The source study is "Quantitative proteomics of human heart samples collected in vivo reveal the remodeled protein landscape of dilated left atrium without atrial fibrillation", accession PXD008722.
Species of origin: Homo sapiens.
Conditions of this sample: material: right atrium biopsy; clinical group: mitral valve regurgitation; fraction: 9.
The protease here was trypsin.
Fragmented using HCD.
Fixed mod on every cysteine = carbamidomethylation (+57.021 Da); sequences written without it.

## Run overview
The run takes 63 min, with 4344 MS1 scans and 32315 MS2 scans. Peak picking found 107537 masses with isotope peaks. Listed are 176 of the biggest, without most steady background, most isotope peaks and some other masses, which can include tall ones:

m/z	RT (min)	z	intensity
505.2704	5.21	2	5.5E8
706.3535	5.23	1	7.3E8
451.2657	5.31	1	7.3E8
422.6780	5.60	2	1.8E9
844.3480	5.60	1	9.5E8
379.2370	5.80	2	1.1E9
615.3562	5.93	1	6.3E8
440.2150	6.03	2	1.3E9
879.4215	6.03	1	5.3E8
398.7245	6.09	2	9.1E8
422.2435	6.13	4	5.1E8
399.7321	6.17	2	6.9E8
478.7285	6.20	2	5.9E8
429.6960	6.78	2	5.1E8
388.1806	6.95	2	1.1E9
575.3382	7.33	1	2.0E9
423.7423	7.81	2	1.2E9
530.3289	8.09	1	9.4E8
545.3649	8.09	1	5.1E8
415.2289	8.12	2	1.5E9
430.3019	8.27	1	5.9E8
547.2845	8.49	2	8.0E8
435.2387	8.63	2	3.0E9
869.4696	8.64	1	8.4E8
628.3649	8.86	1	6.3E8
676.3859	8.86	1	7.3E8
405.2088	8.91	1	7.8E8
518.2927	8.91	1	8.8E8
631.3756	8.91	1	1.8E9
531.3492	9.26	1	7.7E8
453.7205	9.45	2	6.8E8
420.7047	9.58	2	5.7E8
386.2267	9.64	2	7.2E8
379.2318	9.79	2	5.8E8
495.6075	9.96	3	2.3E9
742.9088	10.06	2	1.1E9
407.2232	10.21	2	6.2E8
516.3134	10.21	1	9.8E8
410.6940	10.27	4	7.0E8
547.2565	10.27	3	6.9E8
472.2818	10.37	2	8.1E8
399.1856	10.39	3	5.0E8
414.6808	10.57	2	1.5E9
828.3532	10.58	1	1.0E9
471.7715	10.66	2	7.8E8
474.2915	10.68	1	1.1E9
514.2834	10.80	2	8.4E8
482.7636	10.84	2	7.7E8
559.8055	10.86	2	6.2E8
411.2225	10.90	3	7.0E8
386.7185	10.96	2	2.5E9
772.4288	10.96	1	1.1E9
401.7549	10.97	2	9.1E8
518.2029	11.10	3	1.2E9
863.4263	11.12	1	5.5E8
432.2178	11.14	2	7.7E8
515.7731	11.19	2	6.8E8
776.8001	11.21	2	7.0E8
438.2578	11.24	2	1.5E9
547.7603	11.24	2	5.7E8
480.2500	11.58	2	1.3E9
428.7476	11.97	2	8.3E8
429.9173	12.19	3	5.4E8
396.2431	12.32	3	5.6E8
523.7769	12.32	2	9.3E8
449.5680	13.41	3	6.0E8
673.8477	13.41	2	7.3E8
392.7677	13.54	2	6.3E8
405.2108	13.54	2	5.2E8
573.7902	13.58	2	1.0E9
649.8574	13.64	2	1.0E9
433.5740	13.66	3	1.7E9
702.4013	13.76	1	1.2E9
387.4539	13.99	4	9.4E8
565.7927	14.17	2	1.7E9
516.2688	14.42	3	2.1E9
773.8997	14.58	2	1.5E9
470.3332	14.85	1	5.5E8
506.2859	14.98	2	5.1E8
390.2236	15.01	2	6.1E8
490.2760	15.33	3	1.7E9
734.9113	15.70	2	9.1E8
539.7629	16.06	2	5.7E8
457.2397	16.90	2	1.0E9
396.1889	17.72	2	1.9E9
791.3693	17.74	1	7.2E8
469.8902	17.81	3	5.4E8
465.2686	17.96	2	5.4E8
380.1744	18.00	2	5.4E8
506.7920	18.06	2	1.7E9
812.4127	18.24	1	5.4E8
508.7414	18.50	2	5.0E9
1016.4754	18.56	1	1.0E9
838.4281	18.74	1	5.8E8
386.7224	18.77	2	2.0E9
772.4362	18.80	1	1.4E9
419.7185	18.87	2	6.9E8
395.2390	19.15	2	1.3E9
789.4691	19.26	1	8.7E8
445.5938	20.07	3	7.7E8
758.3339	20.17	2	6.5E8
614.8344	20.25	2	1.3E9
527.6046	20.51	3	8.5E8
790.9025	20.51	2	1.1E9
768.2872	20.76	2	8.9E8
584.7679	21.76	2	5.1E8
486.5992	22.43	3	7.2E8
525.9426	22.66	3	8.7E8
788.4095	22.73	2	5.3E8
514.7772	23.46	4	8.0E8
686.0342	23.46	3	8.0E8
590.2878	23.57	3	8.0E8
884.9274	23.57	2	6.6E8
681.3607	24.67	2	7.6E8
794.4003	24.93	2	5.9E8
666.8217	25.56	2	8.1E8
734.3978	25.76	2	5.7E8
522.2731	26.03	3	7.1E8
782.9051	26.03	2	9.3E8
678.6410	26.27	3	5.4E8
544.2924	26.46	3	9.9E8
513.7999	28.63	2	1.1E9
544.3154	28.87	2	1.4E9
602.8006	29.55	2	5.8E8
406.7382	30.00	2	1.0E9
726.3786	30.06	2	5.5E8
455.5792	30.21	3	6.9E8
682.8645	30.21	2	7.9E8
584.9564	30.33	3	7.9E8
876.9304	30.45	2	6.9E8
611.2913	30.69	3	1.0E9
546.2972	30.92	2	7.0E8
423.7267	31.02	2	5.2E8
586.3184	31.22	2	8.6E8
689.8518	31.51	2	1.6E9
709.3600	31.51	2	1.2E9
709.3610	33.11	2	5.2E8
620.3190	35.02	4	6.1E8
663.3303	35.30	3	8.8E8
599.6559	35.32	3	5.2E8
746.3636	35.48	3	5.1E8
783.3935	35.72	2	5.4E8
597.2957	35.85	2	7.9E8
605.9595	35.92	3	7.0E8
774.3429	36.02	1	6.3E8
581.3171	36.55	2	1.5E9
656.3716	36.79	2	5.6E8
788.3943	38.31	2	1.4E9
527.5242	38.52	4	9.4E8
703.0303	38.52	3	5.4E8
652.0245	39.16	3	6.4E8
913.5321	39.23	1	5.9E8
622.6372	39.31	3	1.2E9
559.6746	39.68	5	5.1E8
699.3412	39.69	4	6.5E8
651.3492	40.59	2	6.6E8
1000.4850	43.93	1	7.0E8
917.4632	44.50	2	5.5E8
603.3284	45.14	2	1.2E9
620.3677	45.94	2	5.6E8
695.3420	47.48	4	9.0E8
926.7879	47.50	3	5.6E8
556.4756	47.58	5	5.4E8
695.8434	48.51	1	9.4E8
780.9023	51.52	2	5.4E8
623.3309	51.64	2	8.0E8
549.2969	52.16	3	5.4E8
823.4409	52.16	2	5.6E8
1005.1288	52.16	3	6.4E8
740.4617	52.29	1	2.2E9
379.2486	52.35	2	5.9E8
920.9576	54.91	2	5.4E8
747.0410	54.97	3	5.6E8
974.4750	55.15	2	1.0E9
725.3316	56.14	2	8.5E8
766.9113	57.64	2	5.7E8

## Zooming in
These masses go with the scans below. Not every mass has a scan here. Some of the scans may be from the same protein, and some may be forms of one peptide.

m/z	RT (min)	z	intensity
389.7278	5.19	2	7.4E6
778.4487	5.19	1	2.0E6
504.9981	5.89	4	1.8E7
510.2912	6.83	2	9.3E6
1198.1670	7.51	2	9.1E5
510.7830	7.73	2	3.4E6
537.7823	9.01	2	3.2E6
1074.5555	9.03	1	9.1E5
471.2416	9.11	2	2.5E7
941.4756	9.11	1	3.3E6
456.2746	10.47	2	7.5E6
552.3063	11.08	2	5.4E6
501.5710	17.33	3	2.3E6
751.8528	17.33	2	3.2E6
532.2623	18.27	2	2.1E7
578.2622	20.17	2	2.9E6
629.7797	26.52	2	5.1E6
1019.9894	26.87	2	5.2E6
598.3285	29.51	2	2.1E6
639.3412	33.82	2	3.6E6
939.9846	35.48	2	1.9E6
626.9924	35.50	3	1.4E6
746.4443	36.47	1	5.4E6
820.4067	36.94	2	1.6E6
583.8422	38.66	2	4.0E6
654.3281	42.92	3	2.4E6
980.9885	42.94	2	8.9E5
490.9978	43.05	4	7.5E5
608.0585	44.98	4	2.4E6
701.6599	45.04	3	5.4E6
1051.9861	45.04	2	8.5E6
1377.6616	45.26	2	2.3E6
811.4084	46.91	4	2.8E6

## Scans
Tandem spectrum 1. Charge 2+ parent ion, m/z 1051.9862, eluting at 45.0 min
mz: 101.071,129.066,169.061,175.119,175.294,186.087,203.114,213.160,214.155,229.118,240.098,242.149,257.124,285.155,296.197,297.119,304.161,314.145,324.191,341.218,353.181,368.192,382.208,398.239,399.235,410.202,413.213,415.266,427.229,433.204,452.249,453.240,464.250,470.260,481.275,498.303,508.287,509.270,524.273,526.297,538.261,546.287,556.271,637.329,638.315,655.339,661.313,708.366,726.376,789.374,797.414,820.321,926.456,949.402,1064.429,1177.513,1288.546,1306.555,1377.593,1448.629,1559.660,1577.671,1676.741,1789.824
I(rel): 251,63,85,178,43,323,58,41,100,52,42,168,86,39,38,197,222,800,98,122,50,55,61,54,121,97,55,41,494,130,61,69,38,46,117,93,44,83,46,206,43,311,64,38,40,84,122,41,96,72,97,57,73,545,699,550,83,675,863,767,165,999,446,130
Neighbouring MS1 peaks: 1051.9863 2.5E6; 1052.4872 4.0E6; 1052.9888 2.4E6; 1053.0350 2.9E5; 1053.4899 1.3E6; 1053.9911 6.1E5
Identified fragments: 175.119 is y1+ +R | 304.161 is y2+ +E | 433.204 is y3+ +E | 546.287 is y4+ +L | 661.313 is y5+ +D | 789.374 is y6+ +Q | 949.402 is y7+ +C | 1064.429 is y8+ +D | 1177.513 is y9+ +I | 1306.555 is y10+ +E | 1377.593 is y11+ +A | 1448.629 is y12+ +A | 1577.671 is y13+ +E | 1676.741 is y14+ +V | 1789.824 is y15+ +L | 186.087 is b2+ +GQ | 314.145 is b3+ +Q | 427.229 is b4+ +L | 526.297 is b5+ +V | 655.339 is b6+ +E | 726.376 is b7+ +A | 797.414 is b8+ +A | 926.456 is b9+ +E | 1288.546 is y10-H2O+ | 1559.660 is y13-H2O+ | 169.061 is b2-NH3+ | 297.119 is b3-NH3+ | 410.202 is b4-NH3+ | 508.287 is b5-H2O+ | 509.270 is b5-NH3+ | 637.329 is b6-H2O+ | 638.315 is b6-NH3+ | 708.366 is b7-H2O+ | 399.235 is a4+ | 498.303 is a5+ | 213.160 is internal LV | 214.155 is internal QL-CO | 229.118 is internal VE | 242.149 is internal QL | 257.124 is internal QQ | 341.218 is internal QLV | 470.260 is internal QLVE | 101.071 is imm Q
Candidate: GQQLVEAAEIDCQDLEER
Match confidence: almost certain, 99%
Other candidates: none in contention

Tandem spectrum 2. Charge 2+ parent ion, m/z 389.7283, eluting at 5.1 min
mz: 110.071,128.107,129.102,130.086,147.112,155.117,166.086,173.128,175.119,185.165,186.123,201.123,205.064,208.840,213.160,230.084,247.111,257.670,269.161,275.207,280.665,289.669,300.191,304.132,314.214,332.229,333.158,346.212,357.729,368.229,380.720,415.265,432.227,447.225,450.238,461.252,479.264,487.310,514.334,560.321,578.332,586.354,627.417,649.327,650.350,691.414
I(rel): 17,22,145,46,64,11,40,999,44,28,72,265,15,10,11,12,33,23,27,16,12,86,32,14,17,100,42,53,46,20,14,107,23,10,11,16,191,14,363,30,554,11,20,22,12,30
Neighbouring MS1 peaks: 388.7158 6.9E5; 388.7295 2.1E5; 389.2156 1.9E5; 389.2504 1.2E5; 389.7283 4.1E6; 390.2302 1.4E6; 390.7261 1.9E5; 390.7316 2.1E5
Identified fragments: 147.112 is y1+ +K | 275.207 is y2+ +K | 332.229 is y3+ +G | 479.264 is y4+ +M(ox) | 578.332 is y5+ +V | 289.669 is y5++ | 691.414 is y6+ +L | 346.212 is y6++ | 201.123 is b2+ +SL | 300.191 is b3+ +V | 447.225 is b4+ +M(ox) | 129.102 is y1-H2O+ | 130.086 is y1-NH3+ | 415.265 is y4-CH4SO+ | 461.252 is y4-H2O+ | 514.334 is y5-CH4SO+ | 257.670 is y5-CH4SO++ | 627.417 is y6-CH4SO+ | 314.214 is y6-CH4SO++ | 173.128 is a2+ | 357.729 is parent-CH4SO++ | 380.720 is parent-H2O++ | 185.165 is internal LV-CO | 186.123 is internal GK | 205.064 is internal M(ox)G | 213.160 is internal LV | 247.111 is internal VM(ox) | 304.132 is internal VM(ox)G | 333.158 is internal M(ox)GK | 432.227 is internal VM(ox)GK
Candidate: SLVM(ox)GKK
Match confidence: almost certain, 99%
Other candidates: none in contention

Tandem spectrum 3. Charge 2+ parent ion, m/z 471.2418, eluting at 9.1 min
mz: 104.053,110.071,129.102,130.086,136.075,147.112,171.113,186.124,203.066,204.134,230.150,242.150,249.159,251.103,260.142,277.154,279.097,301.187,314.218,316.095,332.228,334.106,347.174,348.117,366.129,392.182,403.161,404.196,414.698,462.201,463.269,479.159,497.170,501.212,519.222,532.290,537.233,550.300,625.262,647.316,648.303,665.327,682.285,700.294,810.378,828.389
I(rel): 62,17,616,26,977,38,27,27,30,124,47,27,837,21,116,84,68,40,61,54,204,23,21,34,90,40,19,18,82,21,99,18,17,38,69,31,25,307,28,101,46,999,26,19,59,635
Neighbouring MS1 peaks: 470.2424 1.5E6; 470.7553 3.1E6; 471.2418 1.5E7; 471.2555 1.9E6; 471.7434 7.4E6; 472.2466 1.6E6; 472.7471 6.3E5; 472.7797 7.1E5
Identified fragments: 147.112 is y1+ +K | 204.134 is y2+ +G | 332.228 is y3+ +K | 463.269 is y4+ +M | 550.300 is y5+ +S | 665.327 is y6+ +D | 828.389 is y7+ +Y | 414.698 is y7++ | 277.154 is b2+ +LY | 392.182 is b3+ +D | 129.102 is y1-H2O+ | 130.086 is y1-NH3+ | 186.124 is y2-H2O+ | 314.218 is y3-H2O+ | 532.290 is y5-H2O+ | 647.316 is y6-H2O+ | 648.303 is y6-NH3+ | 810.378 is y7-H2O+ | 249.159 is a2+ | 203.066 is internal DS | 251.103 is internal YD-CO | 260.142 is internal MK | 279.097 is internal YD | 316.095 is internal DSM-H2O | 334.106 is internal DSM | 347.174 is internal SMK | 348.117 is internal YDS-H2O | 366.129 is internal YDS | 404.196 is internal SMKG | 462.201 is internal DSMK | 497.170 is internal YDSM | 104.053 is imm M | 136.075 is imm Y
Candidate: LYDSMKGK
Match confidence: almost certain, 99%
Other candidates: none in contention

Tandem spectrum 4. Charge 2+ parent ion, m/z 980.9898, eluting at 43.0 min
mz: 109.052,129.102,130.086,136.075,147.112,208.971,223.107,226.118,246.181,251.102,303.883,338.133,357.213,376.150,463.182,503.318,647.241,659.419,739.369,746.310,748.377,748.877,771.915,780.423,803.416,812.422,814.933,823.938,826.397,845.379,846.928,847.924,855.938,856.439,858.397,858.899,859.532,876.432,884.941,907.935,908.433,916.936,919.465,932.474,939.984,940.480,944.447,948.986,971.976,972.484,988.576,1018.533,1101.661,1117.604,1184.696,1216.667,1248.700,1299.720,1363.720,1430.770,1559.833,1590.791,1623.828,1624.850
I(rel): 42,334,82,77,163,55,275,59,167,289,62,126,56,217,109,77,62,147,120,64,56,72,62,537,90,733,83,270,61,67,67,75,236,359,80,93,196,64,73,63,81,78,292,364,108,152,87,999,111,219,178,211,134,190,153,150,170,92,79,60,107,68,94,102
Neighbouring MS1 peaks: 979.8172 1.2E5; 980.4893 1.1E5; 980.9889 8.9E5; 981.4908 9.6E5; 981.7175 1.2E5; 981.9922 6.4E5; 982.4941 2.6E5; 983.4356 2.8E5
Identified fragments: 147.112 is y1+ +K | 246.181 is y2+ +V | 503.318 is y4+ +KE | 659.419 is y5+ +R | 859.532 is y7+ +SI | 988.576 is y8+ +E | 1101.661 is y9+ +L | 1248.700 is y10+ +M(ox) | 1363.720 is y11+ +D | 1623.828 is y13+ +PY | 812.422 is y13++ | 855.938 is y14++ +S | 251.102 is b2+ +SY | 338.133 is b3+ +S | 858.397 is b14++ | 907.935 is b15++ +V | 129.102 is y1-H2O+ | 130.086 is y1-NH3+ | 357.213 is y3-H2O+ | 1184.696 is y10-CH4SO+ | 1299.720 is y11-CH4SO+ | 1559.833 is y13-CH4SO+ | 780.423 is y13-CH4SO++ | 803.416 is y13-H2O++ | 823.938 is y14-CH4SO++ | 846.928 is y14-H2O++ | 223.107 is a2+ | 948.986 is parent-CH4SO++ | 971.976 is parent-H2O++ | 376.150 is internal PYD | 463.182 is internal SPYD | 136.075 is imm Y | 856.439 is y14++ 13C | 858.899 is b14++ 13C | 908.433 is b15++ 13C | 972.484 is parent-H2O++ 13C
Candidate: SYSPYDM(ox)LESIRKEVK
Match confidence: almost certain, 99%
Other candidates: none in contention

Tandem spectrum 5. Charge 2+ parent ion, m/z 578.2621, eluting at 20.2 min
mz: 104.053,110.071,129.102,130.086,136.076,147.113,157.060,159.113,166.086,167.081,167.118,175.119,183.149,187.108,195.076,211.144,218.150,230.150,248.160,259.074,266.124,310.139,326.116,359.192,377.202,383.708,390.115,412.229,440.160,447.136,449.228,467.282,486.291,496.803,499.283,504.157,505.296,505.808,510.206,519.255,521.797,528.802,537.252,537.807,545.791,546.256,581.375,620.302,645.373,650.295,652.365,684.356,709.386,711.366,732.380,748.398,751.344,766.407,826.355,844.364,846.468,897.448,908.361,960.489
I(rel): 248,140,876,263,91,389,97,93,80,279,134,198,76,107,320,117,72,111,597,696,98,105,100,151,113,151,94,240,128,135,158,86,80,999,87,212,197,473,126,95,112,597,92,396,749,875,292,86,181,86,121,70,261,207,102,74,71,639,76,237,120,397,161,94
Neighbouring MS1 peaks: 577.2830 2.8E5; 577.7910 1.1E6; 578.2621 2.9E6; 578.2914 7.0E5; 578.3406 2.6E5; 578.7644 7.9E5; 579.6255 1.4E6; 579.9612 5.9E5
Identified fragments: 147.113 is y1+ +K | 248.160 is y2+ +T | 377.202 is y3+ +E | 505.296 is y4+ +K | 652.365 is y5+ +F | 709.386 is y6+ +G | 766.407 is y7+ +G | 383.708 is y7++ | 897.448 is y8+ +M | 449.228 is y8++ | 259.074 is b2+ +(pyro)-QM(ox) | 390.115 is b3+ +M | 447.136 is b4+ +G | 504.157 is b5+ +G | 908.361 is b8+ +FKE | 129.102 is y1-H2O+ | 130.086 is y1-NH3+ | 230.150 is y2-H2O+ | 359.192 is y3-H2O+ | 748.398 is y7-H2O+ | 195.076 is b2-CH4SO+ | 326.116 is b3-CH4SO+ | 440.160 is b5-CH4SO+ | 844.364 is b8-CH4SO+ | 104.053 is imm M
Candidate: (pyro)-QM(ox)MGGFKETK
Match confidence: almost certain, 99%
Other candidates: none in contention

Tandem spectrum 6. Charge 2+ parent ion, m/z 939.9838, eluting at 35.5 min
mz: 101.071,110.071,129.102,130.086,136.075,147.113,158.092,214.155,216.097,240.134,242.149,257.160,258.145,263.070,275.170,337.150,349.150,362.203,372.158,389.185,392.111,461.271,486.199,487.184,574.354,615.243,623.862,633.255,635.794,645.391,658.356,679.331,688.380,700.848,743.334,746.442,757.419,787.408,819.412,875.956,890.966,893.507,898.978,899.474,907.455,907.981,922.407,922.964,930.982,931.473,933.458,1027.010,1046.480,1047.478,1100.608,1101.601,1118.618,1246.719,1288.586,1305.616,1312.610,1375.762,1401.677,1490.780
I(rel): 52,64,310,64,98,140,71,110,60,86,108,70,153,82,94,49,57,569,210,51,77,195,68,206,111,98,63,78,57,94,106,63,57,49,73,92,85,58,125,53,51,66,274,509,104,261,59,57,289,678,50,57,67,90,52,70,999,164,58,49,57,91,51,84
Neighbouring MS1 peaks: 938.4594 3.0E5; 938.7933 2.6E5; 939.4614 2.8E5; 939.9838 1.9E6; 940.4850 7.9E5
Identified fragments: 147.113 is y1+ +K | 275.170 is y2+ +Q | 362.203 is y3+ +S | 461.271 is y4+ +V | 574.354 is y5+ +L | 645.391 is y6+ +A | 746.442 is y7+ +T | 893.507 is y8+ +F | 1118.618 is y10+ +PQ | 1246.719 is y11+ +K | 623.862 is y11++ | 1375.762 is y12+ +E | 688.380 is y12++ | 1490.780 is y13+ +D | 819.412 is y14++ +M(ox) | 875.956 is y15++ +L | 242.149 is b2+ +QL | 389.185 is b3+ +M(ox) | 633.255 is b5+ +DE | 1305.616 is b11+ | 129.102 is y1-H2O+ | 130.086 is y1-NH3+ | 257.160 is y2-H2O+ | 258.145 is y2-NH3+ | 1100.608 is y10-H2O+ | 1101.601 is y10-NH3+ | 787.408 is y14-CH4SO++ | 372.158 is b3-NH3+ | 486.199 is b4-H2O+ | 487.184 is b4-NH3+ | 615.243 is b5-H2O+ | 743.334 is b6-H2O+ | 1288.586 is b11-NH3+ | 1401.677 is b12-NH3+ | 700.848 is b12-H2O++ | 101.071 is a1+ | 214.155 is a2+ | 907.981 is parent-CH4SO++ | 930.982 is parent-H2O++ | 931.473 is parent-NH3++ | 216.097 is internal SQ | 263.070 is internal M(ox)D | 392.111 is internal M(ox)DE | 658.356 is internal PQFTAL
Candidate: QLM(ox)DEKPQFTALVSQK
Match confidence: almost certain, 99%
Other candidates: none in contention

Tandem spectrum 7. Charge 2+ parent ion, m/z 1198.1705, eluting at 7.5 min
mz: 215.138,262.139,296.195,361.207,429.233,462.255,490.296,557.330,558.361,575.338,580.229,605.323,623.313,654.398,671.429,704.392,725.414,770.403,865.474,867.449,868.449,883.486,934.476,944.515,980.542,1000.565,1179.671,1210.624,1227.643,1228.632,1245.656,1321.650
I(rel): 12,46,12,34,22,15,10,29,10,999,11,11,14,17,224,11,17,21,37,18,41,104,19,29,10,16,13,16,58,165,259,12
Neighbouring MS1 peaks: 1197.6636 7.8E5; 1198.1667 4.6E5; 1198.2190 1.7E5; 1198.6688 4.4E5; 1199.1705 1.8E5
Identified fragments: none made
Candidate: not identified

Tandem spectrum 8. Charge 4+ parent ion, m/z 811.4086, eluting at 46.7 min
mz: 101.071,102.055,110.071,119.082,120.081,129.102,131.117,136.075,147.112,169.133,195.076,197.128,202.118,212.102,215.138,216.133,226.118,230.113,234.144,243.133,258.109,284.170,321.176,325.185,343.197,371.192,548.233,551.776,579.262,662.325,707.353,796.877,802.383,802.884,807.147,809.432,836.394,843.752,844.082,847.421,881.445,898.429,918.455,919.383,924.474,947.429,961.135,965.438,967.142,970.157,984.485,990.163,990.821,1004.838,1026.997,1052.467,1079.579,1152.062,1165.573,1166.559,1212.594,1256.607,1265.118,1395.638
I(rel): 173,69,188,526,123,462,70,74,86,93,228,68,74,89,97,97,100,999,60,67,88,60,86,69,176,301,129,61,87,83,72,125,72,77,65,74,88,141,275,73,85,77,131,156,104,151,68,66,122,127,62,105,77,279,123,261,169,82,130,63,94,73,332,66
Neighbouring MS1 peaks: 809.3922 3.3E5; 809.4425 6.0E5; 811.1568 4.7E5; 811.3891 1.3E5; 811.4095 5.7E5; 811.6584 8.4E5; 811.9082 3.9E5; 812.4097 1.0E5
Identified fragments: 147.112 is y1+ +K | 284.170 is y2+ +H | 371.192 is y6++ | 990.163 is y25+++ | 129.102 is y1-H2O+ | 101.071 is imm Q | 102.055 is imm E | 110.071 is imm H | 136.075 is imm Y
Candidate: LCGENDRLNHTYSQLLKETEVLQTDHK isolated at M+1
Match confidence: about even, 40%
Other candidates: SLLPGDDFIPEPQM(ox)AIHISSGNTMNITISK - less likely, 15%
The fragments do not clearly separate these candidates.

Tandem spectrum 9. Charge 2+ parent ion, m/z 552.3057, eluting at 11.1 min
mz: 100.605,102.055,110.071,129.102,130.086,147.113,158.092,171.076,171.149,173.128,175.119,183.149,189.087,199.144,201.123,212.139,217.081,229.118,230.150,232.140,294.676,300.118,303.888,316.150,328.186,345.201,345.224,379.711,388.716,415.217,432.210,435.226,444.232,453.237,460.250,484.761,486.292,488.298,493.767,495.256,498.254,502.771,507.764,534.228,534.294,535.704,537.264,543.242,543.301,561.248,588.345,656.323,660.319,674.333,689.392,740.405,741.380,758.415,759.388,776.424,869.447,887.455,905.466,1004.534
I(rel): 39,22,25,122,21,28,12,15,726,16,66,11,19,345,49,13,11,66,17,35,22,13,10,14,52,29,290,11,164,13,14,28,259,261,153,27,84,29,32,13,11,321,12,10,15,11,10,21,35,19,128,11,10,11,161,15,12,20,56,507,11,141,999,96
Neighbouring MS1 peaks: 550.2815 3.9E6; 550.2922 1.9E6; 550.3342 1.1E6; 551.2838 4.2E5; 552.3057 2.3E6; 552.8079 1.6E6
Identified fragments: 175.119 is y1+ +R | 232.140 is y2+ +G | 345.224 is y3+ +L | 460.250 is y4+ +D | 588.345 is y5+ +K | 294.676 is y5++ | 689.392 is y6+ +T | 345.201 is y6++ | 776.424 is y7+ +S | 388.716 is y7++ | 905.466 is y8+ +E | 453.237 is y8++ | 1004.534 is y9+ +V | 502.771 is y9++ | 199.144 is b2+ +VV | 328.186 is b3+ +E | 415.217 is b4+ +S | 759.388 is b7+ +TKD | 158.092 is y1-NH3+ | 758.415 is y7-H2O+ | 379.711 is y7-H2O++ | 887.455 is y8-H2O+ | 444.232 is y8-H2O++ | 493.767 is y9-H2O++ | 498.254 is b5-H2O+ | 741.380 is b7-H2O+ | 171.149 is a2+ | 543.301 is parent-H2O++ | 171.076 is internal ST-H2O | 189.087 is internal ST | 201.123 is internal VE-CO | 212.139 is internal TK-H2O | 217.081 is internal ES | 229.118 is internal VE | 230.150 is internal TK | 316.150 is internal VES | 432.210 is internal STKD | 102.055 is imm E
Candidate: VVESTKDLGR
Match confidence: almost certain, 99%
Other candidates: none in contention

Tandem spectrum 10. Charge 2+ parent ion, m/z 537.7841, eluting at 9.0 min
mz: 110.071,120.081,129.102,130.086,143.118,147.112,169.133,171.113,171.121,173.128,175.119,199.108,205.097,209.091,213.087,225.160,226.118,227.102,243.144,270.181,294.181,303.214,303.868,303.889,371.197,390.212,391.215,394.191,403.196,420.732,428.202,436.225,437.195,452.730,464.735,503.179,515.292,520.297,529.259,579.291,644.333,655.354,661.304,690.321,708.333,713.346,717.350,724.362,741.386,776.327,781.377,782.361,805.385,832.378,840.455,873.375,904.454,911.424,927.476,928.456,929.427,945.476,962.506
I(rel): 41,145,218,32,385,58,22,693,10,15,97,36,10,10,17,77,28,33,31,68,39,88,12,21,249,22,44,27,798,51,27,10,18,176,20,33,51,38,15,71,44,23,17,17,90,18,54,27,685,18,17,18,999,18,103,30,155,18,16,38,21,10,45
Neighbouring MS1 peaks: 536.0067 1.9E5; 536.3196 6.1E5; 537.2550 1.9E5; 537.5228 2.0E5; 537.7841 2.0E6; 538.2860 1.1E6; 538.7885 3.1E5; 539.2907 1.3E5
Identified fragments: 175.119 is y1+ +R | 303.214 is y2+ +K | 579.291 is y4+ +M(ox)E | 708.333 is y5+ +E | 805.385 is y6+ +P | 403.196 is y6++ | 904.454 is y7+ +V | 452.730 is y7++ | 171.113 is b2+ +AV | 270.181 is b3+ +V | 515.292 is y4-CH4SO+ | 644.333 is y5-CH4SO+ | 690.321 is y5-H2O+ | 741.386 is y6-CH4SO+ | 371.197 is y6-CH4SO++ | 394.191 is y6-H2O++ | 840.455 is y7-CH4SO+ | 420.732 is y7-CH4SO++ | 143.118 is a2+ | 199.108 is internal PE-CO | 209.091 is internal PE-H2O | 227.102 is internal PE | 503.179 is internal PEM(ox)E
Candidate: AVVPEM(ox)EKR
Match confidence: almost certain, 99%
Other candidates: none in contention

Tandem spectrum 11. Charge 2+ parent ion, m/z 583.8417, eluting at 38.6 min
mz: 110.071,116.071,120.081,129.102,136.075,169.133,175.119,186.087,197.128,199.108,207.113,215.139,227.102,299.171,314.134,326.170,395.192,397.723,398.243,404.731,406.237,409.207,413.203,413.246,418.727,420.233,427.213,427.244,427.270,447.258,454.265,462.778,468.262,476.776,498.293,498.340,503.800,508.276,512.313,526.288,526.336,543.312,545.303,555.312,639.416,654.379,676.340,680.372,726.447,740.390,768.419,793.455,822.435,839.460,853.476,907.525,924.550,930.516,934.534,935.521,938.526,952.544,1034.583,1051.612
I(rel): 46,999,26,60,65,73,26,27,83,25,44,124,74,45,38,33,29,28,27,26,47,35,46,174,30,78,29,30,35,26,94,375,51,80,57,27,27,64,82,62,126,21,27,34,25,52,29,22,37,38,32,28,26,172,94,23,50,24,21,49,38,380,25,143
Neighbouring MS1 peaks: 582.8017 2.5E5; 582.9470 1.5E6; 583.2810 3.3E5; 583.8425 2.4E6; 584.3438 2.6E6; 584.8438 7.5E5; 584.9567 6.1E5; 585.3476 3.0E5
Identified fragments: 116.071 is y1+ +P | 215.139 is y2+ +V | 197.128 is b2+ +VP | 326.170 is b3+ +E | 413.203 is b4+ +S | 526.288 is b5+ +I | 654.379 is b6+ +K | 768.419 is b7+ +N | 839.460 is b8+ +A | 420.233 is b8++ | 952.544 is b9+ +L | 476.776 is b9++ | 1051.612 is b10+ +V | 395.192 is b4-H2O+ | 508.276 is b5-H2O+ | 822.435 is b8-NH3+ | 934.534 is b9-H2O+ | 935.521 is b9-NH3+ | 468.262 is b9-NH3++ | 1034.583 is b10-NH3+ | 169.133 is a2+ | 498.293 is a5+ | 924.550 is a9+ | 186.087 is internal NA | 199.108 is internal PE-CO | 227.102 is internal PE | 299.171 is internal NAL | 314.134 is internal PES | 555.312 is internal PESIK
Candidate: VPESIKNALVP
Match confidence: almost certain, 99%
Other candidates: none in contention

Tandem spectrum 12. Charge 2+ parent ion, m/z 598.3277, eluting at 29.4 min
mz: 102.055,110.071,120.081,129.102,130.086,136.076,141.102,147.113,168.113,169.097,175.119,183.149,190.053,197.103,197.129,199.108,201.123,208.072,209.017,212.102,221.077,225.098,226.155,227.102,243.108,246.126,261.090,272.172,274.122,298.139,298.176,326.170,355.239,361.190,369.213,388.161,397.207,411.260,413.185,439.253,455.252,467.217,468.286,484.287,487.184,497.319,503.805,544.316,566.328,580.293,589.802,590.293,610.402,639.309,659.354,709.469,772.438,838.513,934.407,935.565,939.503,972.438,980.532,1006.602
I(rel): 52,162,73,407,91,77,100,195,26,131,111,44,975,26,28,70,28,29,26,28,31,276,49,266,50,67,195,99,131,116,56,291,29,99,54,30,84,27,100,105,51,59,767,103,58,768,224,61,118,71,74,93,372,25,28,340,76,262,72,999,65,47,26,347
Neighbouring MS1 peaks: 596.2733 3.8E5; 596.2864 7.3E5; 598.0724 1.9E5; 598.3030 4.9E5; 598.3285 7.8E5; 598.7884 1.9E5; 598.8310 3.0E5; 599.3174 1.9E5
Identified fragments: 175.119 is y1+ +R | 272.172 is y2+ +P | 497.319 is y4+ +PK | 610.402 is y5+ +L | 709.469 is y6+ +V | 355.239 is y6++ | 838.513 is y7+ +E | 935.565 is y8+ +P | 468.286 is y8++ | 1006.602 is y9+ +A | 503.805 is y9++ | 190.053 is b1+ +(ac)-M(ox) | 261.090 is b2+ +A | 487.184 is b4+ +PE | 566.328 is parent-CH4SO++ | 141.102 is internal AP-CO | 169.097 is internal AP | 199.108 is internal PE-CO | 226.155 is internal PK | 227.102 is internal PE | 298.139 is internal APE | 326.170 is internal PEV | 397.207 is internal APEV | 439.253 is internal PEVL | 102.055 is imm E
Candidate: (ac)-M(ox)APEVLPKPR
Match confidence: almost certain, 99%
Other candidates: none in contention

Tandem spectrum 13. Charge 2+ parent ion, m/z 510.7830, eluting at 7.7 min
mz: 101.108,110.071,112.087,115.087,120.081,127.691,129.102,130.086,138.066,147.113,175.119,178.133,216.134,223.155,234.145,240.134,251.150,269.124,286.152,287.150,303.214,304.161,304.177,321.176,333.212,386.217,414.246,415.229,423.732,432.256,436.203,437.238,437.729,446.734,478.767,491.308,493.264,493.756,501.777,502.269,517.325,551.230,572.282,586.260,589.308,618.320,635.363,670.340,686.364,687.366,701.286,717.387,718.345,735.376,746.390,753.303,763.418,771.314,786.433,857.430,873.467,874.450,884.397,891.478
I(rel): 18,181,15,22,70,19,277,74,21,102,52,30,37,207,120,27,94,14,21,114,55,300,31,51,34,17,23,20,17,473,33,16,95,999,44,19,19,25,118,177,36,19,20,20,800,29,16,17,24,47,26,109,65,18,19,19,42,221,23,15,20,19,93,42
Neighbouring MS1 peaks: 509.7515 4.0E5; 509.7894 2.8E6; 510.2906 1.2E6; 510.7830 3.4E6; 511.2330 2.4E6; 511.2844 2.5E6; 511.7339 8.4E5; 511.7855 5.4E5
Identified fragments: 147.113 is y1+ +K | 303.214 is y2+ +R | 432.256 is y3+ +Q(deam) | 618.320 is y5+ +AD | 717.387 is y6+ +V | 304.177 is b2+ +FR | 589.308 is b5+ +VAD | 718.345 is b6+ +Q(deam) | 874.450 is b7+ +R | 437.729 is b7++ | 129.102 is y1-H2O+ | 130.086 is y1-NH3+ | 414.246 is y3-H2O+ | 415.229 is y3-NH3+ | 287.150 is b2-NH3+ | 386.217 is b3-NH3+ | 572.282 is b5-NH3+ | 286.152 is b5-H2O++ | 857.430 is b7-NH3+ | 501.777 is parent-H2O++ | 502.269 is parent-NH3++ | 101.108 is imm K | 112.087 is imm R-NH3 | 120.081 is imm F
Candidate: FRVADQ(deam)RK
Match confidence: almost certain, 99%
Other candidates: none in contention

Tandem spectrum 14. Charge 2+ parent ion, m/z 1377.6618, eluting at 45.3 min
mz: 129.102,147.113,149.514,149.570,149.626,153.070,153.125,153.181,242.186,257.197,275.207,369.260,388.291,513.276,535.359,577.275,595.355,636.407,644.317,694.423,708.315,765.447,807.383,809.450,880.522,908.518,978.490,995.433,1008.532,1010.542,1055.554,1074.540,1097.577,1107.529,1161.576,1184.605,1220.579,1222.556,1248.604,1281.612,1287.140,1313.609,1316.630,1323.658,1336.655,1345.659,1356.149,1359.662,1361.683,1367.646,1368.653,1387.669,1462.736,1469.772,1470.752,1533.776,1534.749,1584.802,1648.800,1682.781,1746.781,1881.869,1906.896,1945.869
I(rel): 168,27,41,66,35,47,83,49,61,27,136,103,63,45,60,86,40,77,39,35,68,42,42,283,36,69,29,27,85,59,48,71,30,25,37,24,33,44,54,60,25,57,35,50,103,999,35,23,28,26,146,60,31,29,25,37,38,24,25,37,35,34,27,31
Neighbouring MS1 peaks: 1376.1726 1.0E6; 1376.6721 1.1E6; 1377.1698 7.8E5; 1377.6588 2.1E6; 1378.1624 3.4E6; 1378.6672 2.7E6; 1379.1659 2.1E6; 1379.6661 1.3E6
Identified fragments: none made
Candidate: no peptide assigned

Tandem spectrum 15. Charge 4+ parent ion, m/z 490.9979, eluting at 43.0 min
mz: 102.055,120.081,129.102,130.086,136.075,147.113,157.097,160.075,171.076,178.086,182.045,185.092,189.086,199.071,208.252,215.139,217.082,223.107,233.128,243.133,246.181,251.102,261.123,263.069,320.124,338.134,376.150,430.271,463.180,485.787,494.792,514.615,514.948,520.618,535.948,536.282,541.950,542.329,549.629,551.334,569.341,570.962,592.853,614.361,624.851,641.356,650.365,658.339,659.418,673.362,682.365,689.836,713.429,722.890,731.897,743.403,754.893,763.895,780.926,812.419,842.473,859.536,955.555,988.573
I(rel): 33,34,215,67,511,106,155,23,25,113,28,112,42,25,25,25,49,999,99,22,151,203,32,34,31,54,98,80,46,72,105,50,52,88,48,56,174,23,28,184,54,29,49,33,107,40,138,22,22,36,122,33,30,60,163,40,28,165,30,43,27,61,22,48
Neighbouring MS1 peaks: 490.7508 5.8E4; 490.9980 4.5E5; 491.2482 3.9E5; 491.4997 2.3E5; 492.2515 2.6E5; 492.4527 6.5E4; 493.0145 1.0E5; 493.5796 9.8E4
Same neutral mass as scan 4, in a different charge state and at about the same time. Shared peaks include scan 4's b2+, b3+, y1+, y2+, y5+, y7+, y8+ and y13++.
Identified fragments: 147.113 is y1+ +K | 246.181 is y2+ +V | 659.418 is y5+ +RKE | 859.536 is y7+ +SI | 430.271 is y7++ | 988.573 is y8+ +E | 494.792 is y8++ | 551.334 is y9++ +L | 624.851 is y10++ +M(ox) | 682.365 is y11++ +D | 763.895 is y12++ +Y | 812.419 is y13++ +P | 541.950 is y13+++ | 570.962 is y14+++ +S | 251.102 is b2+ +SY | 338.134 is b3+ +S | 129.102 is y1-H2O+ | 130.086 is y1-NH3+ | 485.787 is y8-H2O++ | 542.329 is y9-H2O++ | 592.853 is y10-CH4SO++ | 650.365 is y11-CH4SO++ | 673.362 is y11-H2O++ | 731.897 is y12-CH4SO++ | 754.893 is y12-H2O++ | 320.124 is b3-H2O+ | 223.107 is a2+ | 157.097 is internal SP-CO | 185.092 is internal SP | 189.086 is internal ES-CO | 199.071 is internal ES-H2O | 215.139 is internal LE-CO | 217.082 is internal ES | 233.128 is internal PY-CO | 243.133 is internal LE | 261.123 is internal PY | 263.069 is internal DM(ox) | 376.150 is internal PYD | 463.180 is internal SPYD | 102.055 is imm E | 136.075 is imm Y
Candidate: SYSPYDM(ox)LESIRKEVK
Match confidence: almost certain, 99%
Other candidates: none in contention

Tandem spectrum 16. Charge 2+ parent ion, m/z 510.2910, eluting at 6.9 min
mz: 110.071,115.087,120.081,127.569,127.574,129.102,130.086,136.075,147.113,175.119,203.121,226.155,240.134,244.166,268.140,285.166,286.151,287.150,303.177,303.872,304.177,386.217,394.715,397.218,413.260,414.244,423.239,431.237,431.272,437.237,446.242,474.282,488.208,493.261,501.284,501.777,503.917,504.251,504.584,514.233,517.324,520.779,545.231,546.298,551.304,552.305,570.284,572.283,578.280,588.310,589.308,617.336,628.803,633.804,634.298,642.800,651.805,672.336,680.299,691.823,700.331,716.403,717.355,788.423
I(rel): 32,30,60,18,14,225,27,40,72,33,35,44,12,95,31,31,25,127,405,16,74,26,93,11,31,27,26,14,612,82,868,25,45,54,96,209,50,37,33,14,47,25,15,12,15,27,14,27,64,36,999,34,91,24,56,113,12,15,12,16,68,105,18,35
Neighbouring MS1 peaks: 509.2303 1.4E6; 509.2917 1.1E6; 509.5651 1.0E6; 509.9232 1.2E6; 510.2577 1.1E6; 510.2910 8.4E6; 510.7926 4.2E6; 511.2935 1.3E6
Against scan 13, the neutral mass is about 0.98 Da lighter. The peaks in common include scan 13's b2+, b5+ and y1+. Shifted by that mass, divided by the ion's charge: scan 13's b7++ to 437.237, y3+ to 431.272, y5+ to 617.336, y6+ to 716.403.
Identified fragments: 147.113 is y1+ +K | 431.272 is y3+ +QR | 546.298 is y4+ +D | 617.336 is y5+ +A | 716.403 is y6+ +V | 304.177 is b2+ +FR | 474.282 is b4+ +VA | 589.308 is b5+ +D | 437.237 is b7++ +QR | 129.102 is y1-H2O+ | 130.086 is y1-NH3+ | 413.260 is y3-H2O+ | 414.244 is y3-NH3+ | 287.150 is b2-NH3+ | 386.217 is b3-NH3+ | 572.283 is b5-NH3+ | 286.151 is b5-H2O++ | 501.284 is parent-H2O++ | 501.777 is parent-NH3++ | 285.166 is internal QR | 120.081 is imm F
Candidate: FRVADQRK
Match confidence: almost certain, 99%
Other candidates: none in contention

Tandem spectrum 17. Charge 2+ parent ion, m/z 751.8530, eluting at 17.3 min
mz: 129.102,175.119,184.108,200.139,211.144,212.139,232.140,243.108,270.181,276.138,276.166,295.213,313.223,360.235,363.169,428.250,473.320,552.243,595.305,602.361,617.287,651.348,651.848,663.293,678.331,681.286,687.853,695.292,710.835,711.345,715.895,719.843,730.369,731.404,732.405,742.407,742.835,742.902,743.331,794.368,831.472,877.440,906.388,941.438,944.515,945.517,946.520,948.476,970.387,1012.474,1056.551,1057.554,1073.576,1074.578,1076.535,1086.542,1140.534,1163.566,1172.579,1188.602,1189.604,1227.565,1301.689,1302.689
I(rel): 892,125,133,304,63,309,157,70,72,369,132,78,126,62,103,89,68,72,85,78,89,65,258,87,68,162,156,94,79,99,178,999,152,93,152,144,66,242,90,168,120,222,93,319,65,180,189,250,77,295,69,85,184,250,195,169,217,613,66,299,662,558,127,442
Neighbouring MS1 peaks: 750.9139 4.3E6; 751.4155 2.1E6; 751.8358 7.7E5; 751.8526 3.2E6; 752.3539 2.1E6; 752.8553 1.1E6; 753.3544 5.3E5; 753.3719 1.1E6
Identified fragments: 175.119 is y1+ +R | 276.166 is y2+ +T | 552.243 is y4+ +M(ox)E | 681.286 is y5+ +E | 794.368 is y6+ +I | 941.438 is y7+ +F | 1012.474 is y8+ +A | 1140.534 is y9+ +Q | 1227.565 is y10+ +S | 678.331 is y11++ +K | 276.138 is b2+ +M(ox)K | 363.169 is b3+ +S | 617.287 is y5-CH4SO+ | 730.369 is y6-CH4SO+ | 877.440 is y7-CH4SO+ | 948.476 is y8-CH4SO+ | 1076.535 is y9-CH4SO+ | 1163.566 is y10-CH4SO+ | 212.139 is b2-CH4SO+ | 743.331 is parent-NH3++
Candidate: M(ox)KSQAFIEM(ox)ETR
Match confidence: almost certain, 99%
Other candidates: none in contention

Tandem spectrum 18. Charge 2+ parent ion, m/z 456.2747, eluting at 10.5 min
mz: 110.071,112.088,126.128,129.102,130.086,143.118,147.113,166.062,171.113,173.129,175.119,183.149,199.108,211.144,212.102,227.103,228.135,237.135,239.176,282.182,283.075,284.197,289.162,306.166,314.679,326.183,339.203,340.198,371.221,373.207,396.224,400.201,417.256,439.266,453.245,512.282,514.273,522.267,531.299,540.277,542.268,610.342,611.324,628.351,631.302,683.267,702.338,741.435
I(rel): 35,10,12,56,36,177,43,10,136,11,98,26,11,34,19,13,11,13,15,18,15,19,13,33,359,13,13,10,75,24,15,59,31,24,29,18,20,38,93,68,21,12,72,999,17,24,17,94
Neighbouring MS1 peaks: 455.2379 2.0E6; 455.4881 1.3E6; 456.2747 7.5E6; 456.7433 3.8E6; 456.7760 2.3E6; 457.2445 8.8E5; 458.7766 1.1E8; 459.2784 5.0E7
Identified fragments: 175.119 is y1+ +R | 289.162 is y2+ +N | 417.256 is y3+ +K | 531.299 is y4+ +N | 628.351 is y5+ +P | 314.679 is y5++ | 741.435 is y6+ +I | 371.221 is y6++ | 171.113 is b2+ +GI | 284.197 is b3+ +I | 514.273 is y4-NH3+ | 611.324 is y5-NH3+ | 306.166 is y5-NH3++ | 143.118 is a2+ | 183.149 is internal IP-CO | 211.144 is internal IP | 212.102 is internal PN | 340.198 is internal PNK | 112.088 is imm R-NH3
Candidate: GIIPNKNR
Match confidence: almost certain, 99%
Other candidates: none in contention

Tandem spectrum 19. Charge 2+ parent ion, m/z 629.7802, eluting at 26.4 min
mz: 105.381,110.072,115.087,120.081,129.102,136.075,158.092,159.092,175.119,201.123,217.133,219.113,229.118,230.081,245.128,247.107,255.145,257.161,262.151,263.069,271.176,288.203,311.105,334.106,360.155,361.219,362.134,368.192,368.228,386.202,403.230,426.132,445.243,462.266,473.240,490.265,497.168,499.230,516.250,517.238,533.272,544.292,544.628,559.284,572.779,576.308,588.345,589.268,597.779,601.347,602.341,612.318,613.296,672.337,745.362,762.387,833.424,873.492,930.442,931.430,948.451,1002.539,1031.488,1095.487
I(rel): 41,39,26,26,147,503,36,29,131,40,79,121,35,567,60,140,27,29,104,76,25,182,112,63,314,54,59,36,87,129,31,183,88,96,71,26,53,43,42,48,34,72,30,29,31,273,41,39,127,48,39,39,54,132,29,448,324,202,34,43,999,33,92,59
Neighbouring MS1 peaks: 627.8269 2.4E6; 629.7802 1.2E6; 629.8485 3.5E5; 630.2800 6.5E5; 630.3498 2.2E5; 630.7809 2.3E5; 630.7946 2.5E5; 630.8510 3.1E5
Identified fragments: 175.119 is y1+ +R | 262.151 is y2+ +S | 361.219 is y3+ +V | 462.266 is y4+ +T | 576.308 is y5+ +N | 762.387 is y6+ +W | 833.424 is y7+ +A | 948.451 is y8+ +D | 1095.487 is y9+ +M(ox) | 311.105 is b2+ +YM(ox) | 426.132 is b3+ +D | 497.168 is b4+ +A | 158.092 is y1-NH3+ | 445.243 is y4-NH3+ | 559.284 is y5-NH3+ | 745.362 is y6-NH3+ | 930.442 is y8-H2O+ | 931.430 is y8-NH3+ | 1031.488 is y9-CH4SO+ | 247.107 is b2-CH4SO+ | 362.134 is b3-CH4SO+ | 597.779 is parent-CH4SO++ | 201.123 is internal TV | 263.069 is internal M(ox)D | 334.106 is internal M(ox)DA | 136.075 is imm Y | 159.092 is imm W
Candidate: YM(ox)DAWNTVSR
Match confidence: almost certain, 99%
Other candidates: none in contention

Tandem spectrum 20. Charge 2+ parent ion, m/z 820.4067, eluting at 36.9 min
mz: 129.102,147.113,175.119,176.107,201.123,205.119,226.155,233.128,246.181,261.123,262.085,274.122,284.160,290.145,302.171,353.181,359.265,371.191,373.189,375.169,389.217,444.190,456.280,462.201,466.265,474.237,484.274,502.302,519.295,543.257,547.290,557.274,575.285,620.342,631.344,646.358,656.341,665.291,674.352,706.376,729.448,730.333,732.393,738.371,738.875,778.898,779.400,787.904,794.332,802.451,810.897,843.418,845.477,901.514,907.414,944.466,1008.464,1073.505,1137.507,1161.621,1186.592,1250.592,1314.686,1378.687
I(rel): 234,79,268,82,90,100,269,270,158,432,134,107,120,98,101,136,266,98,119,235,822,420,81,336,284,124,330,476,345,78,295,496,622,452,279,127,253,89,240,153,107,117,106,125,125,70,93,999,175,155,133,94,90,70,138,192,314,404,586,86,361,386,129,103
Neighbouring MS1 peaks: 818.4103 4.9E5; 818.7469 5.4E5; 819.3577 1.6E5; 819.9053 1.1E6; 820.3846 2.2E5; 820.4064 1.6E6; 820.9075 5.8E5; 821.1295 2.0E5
Identified fragments: none made
Candidate: unidentified

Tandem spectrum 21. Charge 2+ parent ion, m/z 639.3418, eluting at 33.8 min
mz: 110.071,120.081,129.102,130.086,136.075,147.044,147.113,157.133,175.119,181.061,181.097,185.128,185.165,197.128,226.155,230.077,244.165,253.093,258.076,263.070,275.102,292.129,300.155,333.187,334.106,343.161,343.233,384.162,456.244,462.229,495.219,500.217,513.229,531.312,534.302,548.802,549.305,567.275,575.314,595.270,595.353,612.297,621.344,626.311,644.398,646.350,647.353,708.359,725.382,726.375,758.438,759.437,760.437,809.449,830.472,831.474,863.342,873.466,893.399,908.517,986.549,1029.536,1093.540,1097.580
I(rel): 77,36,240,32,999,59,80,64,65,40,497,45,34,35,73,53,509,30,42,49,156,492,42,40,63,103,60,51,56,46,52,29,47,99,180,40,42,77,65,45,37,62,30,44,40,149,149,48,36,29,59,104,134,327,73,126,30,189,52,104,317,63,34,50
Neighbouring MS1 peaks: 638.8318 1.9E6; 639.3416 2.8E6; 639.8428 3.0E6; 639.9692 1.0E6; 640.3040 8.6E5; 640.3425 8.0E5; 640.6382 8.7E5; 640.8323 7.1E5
Identified fragments: 147.113 is y1+ +K | 244.165 is y2+ +P | 343.233 is y3+ +V | 531.312 is y5+ +ST | 644.398 is y6+ +I | 758.438 is y7+ +N | 873.466 is y8+ +N(deam) | 986.549 is y9+ +I | 292.129 is b2+ +YQ | 129.102 is y1-H2O+ | 130.086 is y1-NH3+ | 226.155 is y2-H2O+ | 1097.580 is y10-NH3+ | 548.802 is y10-H2O++ | 275.102 is b2-NH3+ | 197.128 is internal VP | 230.077 is internal N(deam)N | 343.161 is internal IN(deam)N | 456.244 is internal IN(deam)NI | 136.075 is imm Y | 549.305 is y10-H2O++ 13C
Candidate: YQIN(deam)NISTVPK
Match confidence: more likely than not, 80%
Other candidates: YQINN(deam)ISTVPK - less likely, 15%
Same sequence; the site is what is uncertain.

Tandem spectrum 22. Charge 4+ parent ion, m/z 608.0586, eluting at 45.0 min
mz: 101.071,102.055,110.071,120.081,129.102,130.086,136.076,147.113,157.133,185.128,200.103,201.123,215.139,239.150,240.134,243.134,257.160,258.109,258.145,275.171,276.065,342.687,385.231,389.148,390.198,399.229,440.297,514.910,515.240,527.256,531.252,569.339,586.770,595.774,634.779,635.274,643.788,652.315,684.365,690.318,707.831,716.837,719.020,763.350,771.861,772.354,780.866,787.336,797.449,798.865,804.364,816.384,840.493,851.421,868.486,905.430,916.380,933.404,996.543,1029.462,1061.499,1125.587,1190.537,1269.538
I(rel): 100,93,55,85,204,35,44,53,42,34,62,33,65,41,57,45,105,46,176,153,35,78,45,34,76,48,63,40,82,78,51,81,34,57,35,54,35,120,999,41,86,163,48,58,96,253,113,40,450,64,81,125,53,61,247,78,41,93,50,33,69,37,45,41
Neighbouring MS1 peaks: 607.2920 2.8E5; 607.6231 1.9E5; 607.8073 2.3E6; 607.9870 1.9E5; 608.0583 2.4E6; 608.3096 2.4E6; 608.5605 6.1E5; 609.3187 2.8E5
Identified fragments: 147.113 is y1+ +K | 275.171 is y2+ +Q | 390.198 is y3+ +D | 527.256 is y4+ +H | 690.318 is y5+ +Y | 804.364 is y6+ +N | 933.404 is y7+ +E | 1061.499 is y8+ +K | 531.252 is y8++ | 1190.537 is y9+ +E | 595.774 is y9++ | 652.315 is y10++ +L | 716.837 is y11++ +E | 780.866 is y12++ +Q | 816.384 is y13++ +A | 440.297 is b4+ | 569.339 is b5+ +E | 684.365 is b6+ +D | 342.687 is b6++ | 797.449 is b7+ +L | 399.229 is b7++ | 868.486 is b8+ +A | 996.543 is b9+ +Q | 1125.587 is b10+ +E | 129.102 is y1-H2O+ | 130.086 is y1-NH3+ | 257.160 is y2-H2O+ | 258.145 is y2-NH3+ | 787.336 is y6-NH3+ | 916.380 is y7-NH3+ | 586.770 is y9-H2O++ | 707.831 is y11-H2O++ | 771.861 is y12-H2O++ | 772.354 is y12-NH3++ | 239.150 is b2-NH3+ | 120.081 is b2-NH3++ | 840.493 is a8+ | 157.133 is internal AL-CO | 185.128 is internal AL | 200.103 is internal AQ | 215.139 is internal LE-CO | 243.134 is internal LE | 258.109 is internal QE | 101.071 is imm Q | 102.055 is imm E | 110.071 is imm H | 136.076 is imm Y
Candidate: VRALEDLAQELEKENYHDQK isolated at M+1
Match confidence: almost certain, 99%
Other candidates: none in contention

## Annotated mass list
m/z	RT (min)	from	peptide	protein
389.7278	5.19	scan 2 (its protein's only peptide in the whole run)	SLVM(ox)GKK	PUDP (rests on one peptide)
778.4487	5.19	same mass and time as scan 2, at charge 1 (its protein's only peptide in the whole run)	SLVM(ox)GKK	PUDP (rests on one peptide)
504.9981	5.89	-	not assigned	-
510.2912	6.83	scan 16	FRVADQRK	COX6C
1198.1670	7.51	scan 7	not assigned	-
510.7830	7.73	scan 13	FRVADQ(deam)RK	COX6C
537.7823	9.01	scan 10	AVVPEM(ox)EKR	DHRS4 (or a close relative)
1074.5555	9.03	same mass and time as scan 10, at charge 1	AVVPEM(ox)EKR	DHRS4 (or a close relative)
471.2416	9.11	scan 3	LYDSMKGK	ANXA2 (or a close relative)
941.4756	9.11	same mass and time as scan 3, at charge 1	LYDSMKGK	ANXA2 (or a close relative)
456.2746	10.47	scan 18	GIIPNKNR	TJP1
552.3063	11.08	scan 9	VVESTKDLGR	SPTB
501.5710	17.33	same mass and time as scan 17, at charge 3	M(ox)KSQAFIEM(ox)ETR	MATR3
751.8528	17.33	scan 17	M(ox)KSQAFIEM(ox)ETR	MATR3
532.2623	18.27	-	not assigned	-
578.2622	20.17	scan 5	(pyro)-QM(ox)MGGFKETK	PACSIN2
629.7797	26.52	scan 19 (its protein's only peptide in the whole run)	YM(ox)DAWNTVSR	TIMM13 (rests on one peptide)
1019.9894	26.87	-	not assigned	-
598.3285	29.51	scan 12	(ac)-M(ox)APEVLPKPR	COX6C
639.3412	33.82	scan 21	YQIN(deam)NISTVPK (site uncertain)	TJP1
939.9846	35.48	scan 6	QLM(ox)DEKPQFTALVSQK	SPTB
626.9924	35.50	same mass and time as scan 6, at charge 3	QLM(ox)DEKPQFTALVSQK	SPTB
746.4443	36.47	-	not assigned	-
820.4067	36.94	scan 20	not assigned	-
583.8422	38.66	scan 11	VPESIKNALVP	BPNT1
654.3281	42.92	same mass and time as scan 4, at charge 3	SYSPYDM(ox)LESIRKEVK	ANXA2 (or a close relative)
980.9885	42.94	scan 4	SYSPYDM(ox)LESIRKEVK	ANXA2 (or a close relative)
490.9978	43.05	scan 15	SYSPYDM(ox)LESIRKEVK	ANXA2 (or a close relative)
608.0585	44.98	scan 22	VRALEDLAQELEKENYHDQK isolated at M+1	SPTB
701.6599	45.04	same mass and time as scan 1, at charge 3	GQQLVEAAEIDCQDLEER	SPTB
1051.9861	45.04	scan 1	GQQLVEAAEIDCQDLEER	SPTB
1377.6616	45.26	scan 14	not assigned	-
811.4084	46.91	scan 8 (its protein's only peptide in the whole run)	LCGENDRLNHTYSQLLKETEVLQTDHK isolated at M+1 (only a guess)	CCDC88A, if the peptide is right (rests on one peptide)

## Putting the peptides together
- Scans 1, 6, 9 and 22: 4 peptides of Spectrin beta chain, erythrocytic (SPTB, P11277). These scans cover residues 478-497, 976-985, 1338-1353 and 1541-1558 of its 2137 residues.
- Scans 3, 4 and 15: 2 peptides of Annexin A2 (ANXA2, P07355). These scans cover residues 234-249 and 274-281 of its 339 residues. Each could also come from a close relative.
- Scans 12, 13 and 16: 2 peptides of Cytochrome c oxidase subunit 6C (COX6C, P09669). These scans cover residues 1-10 and 39-46 of its 75 residues.
- Scans 18 and 21: 2 peptides of Tight junction protein 1 (TJP1, Q07157). These scans cover residues 572-579 and 1602-1612 of its 1748 residues.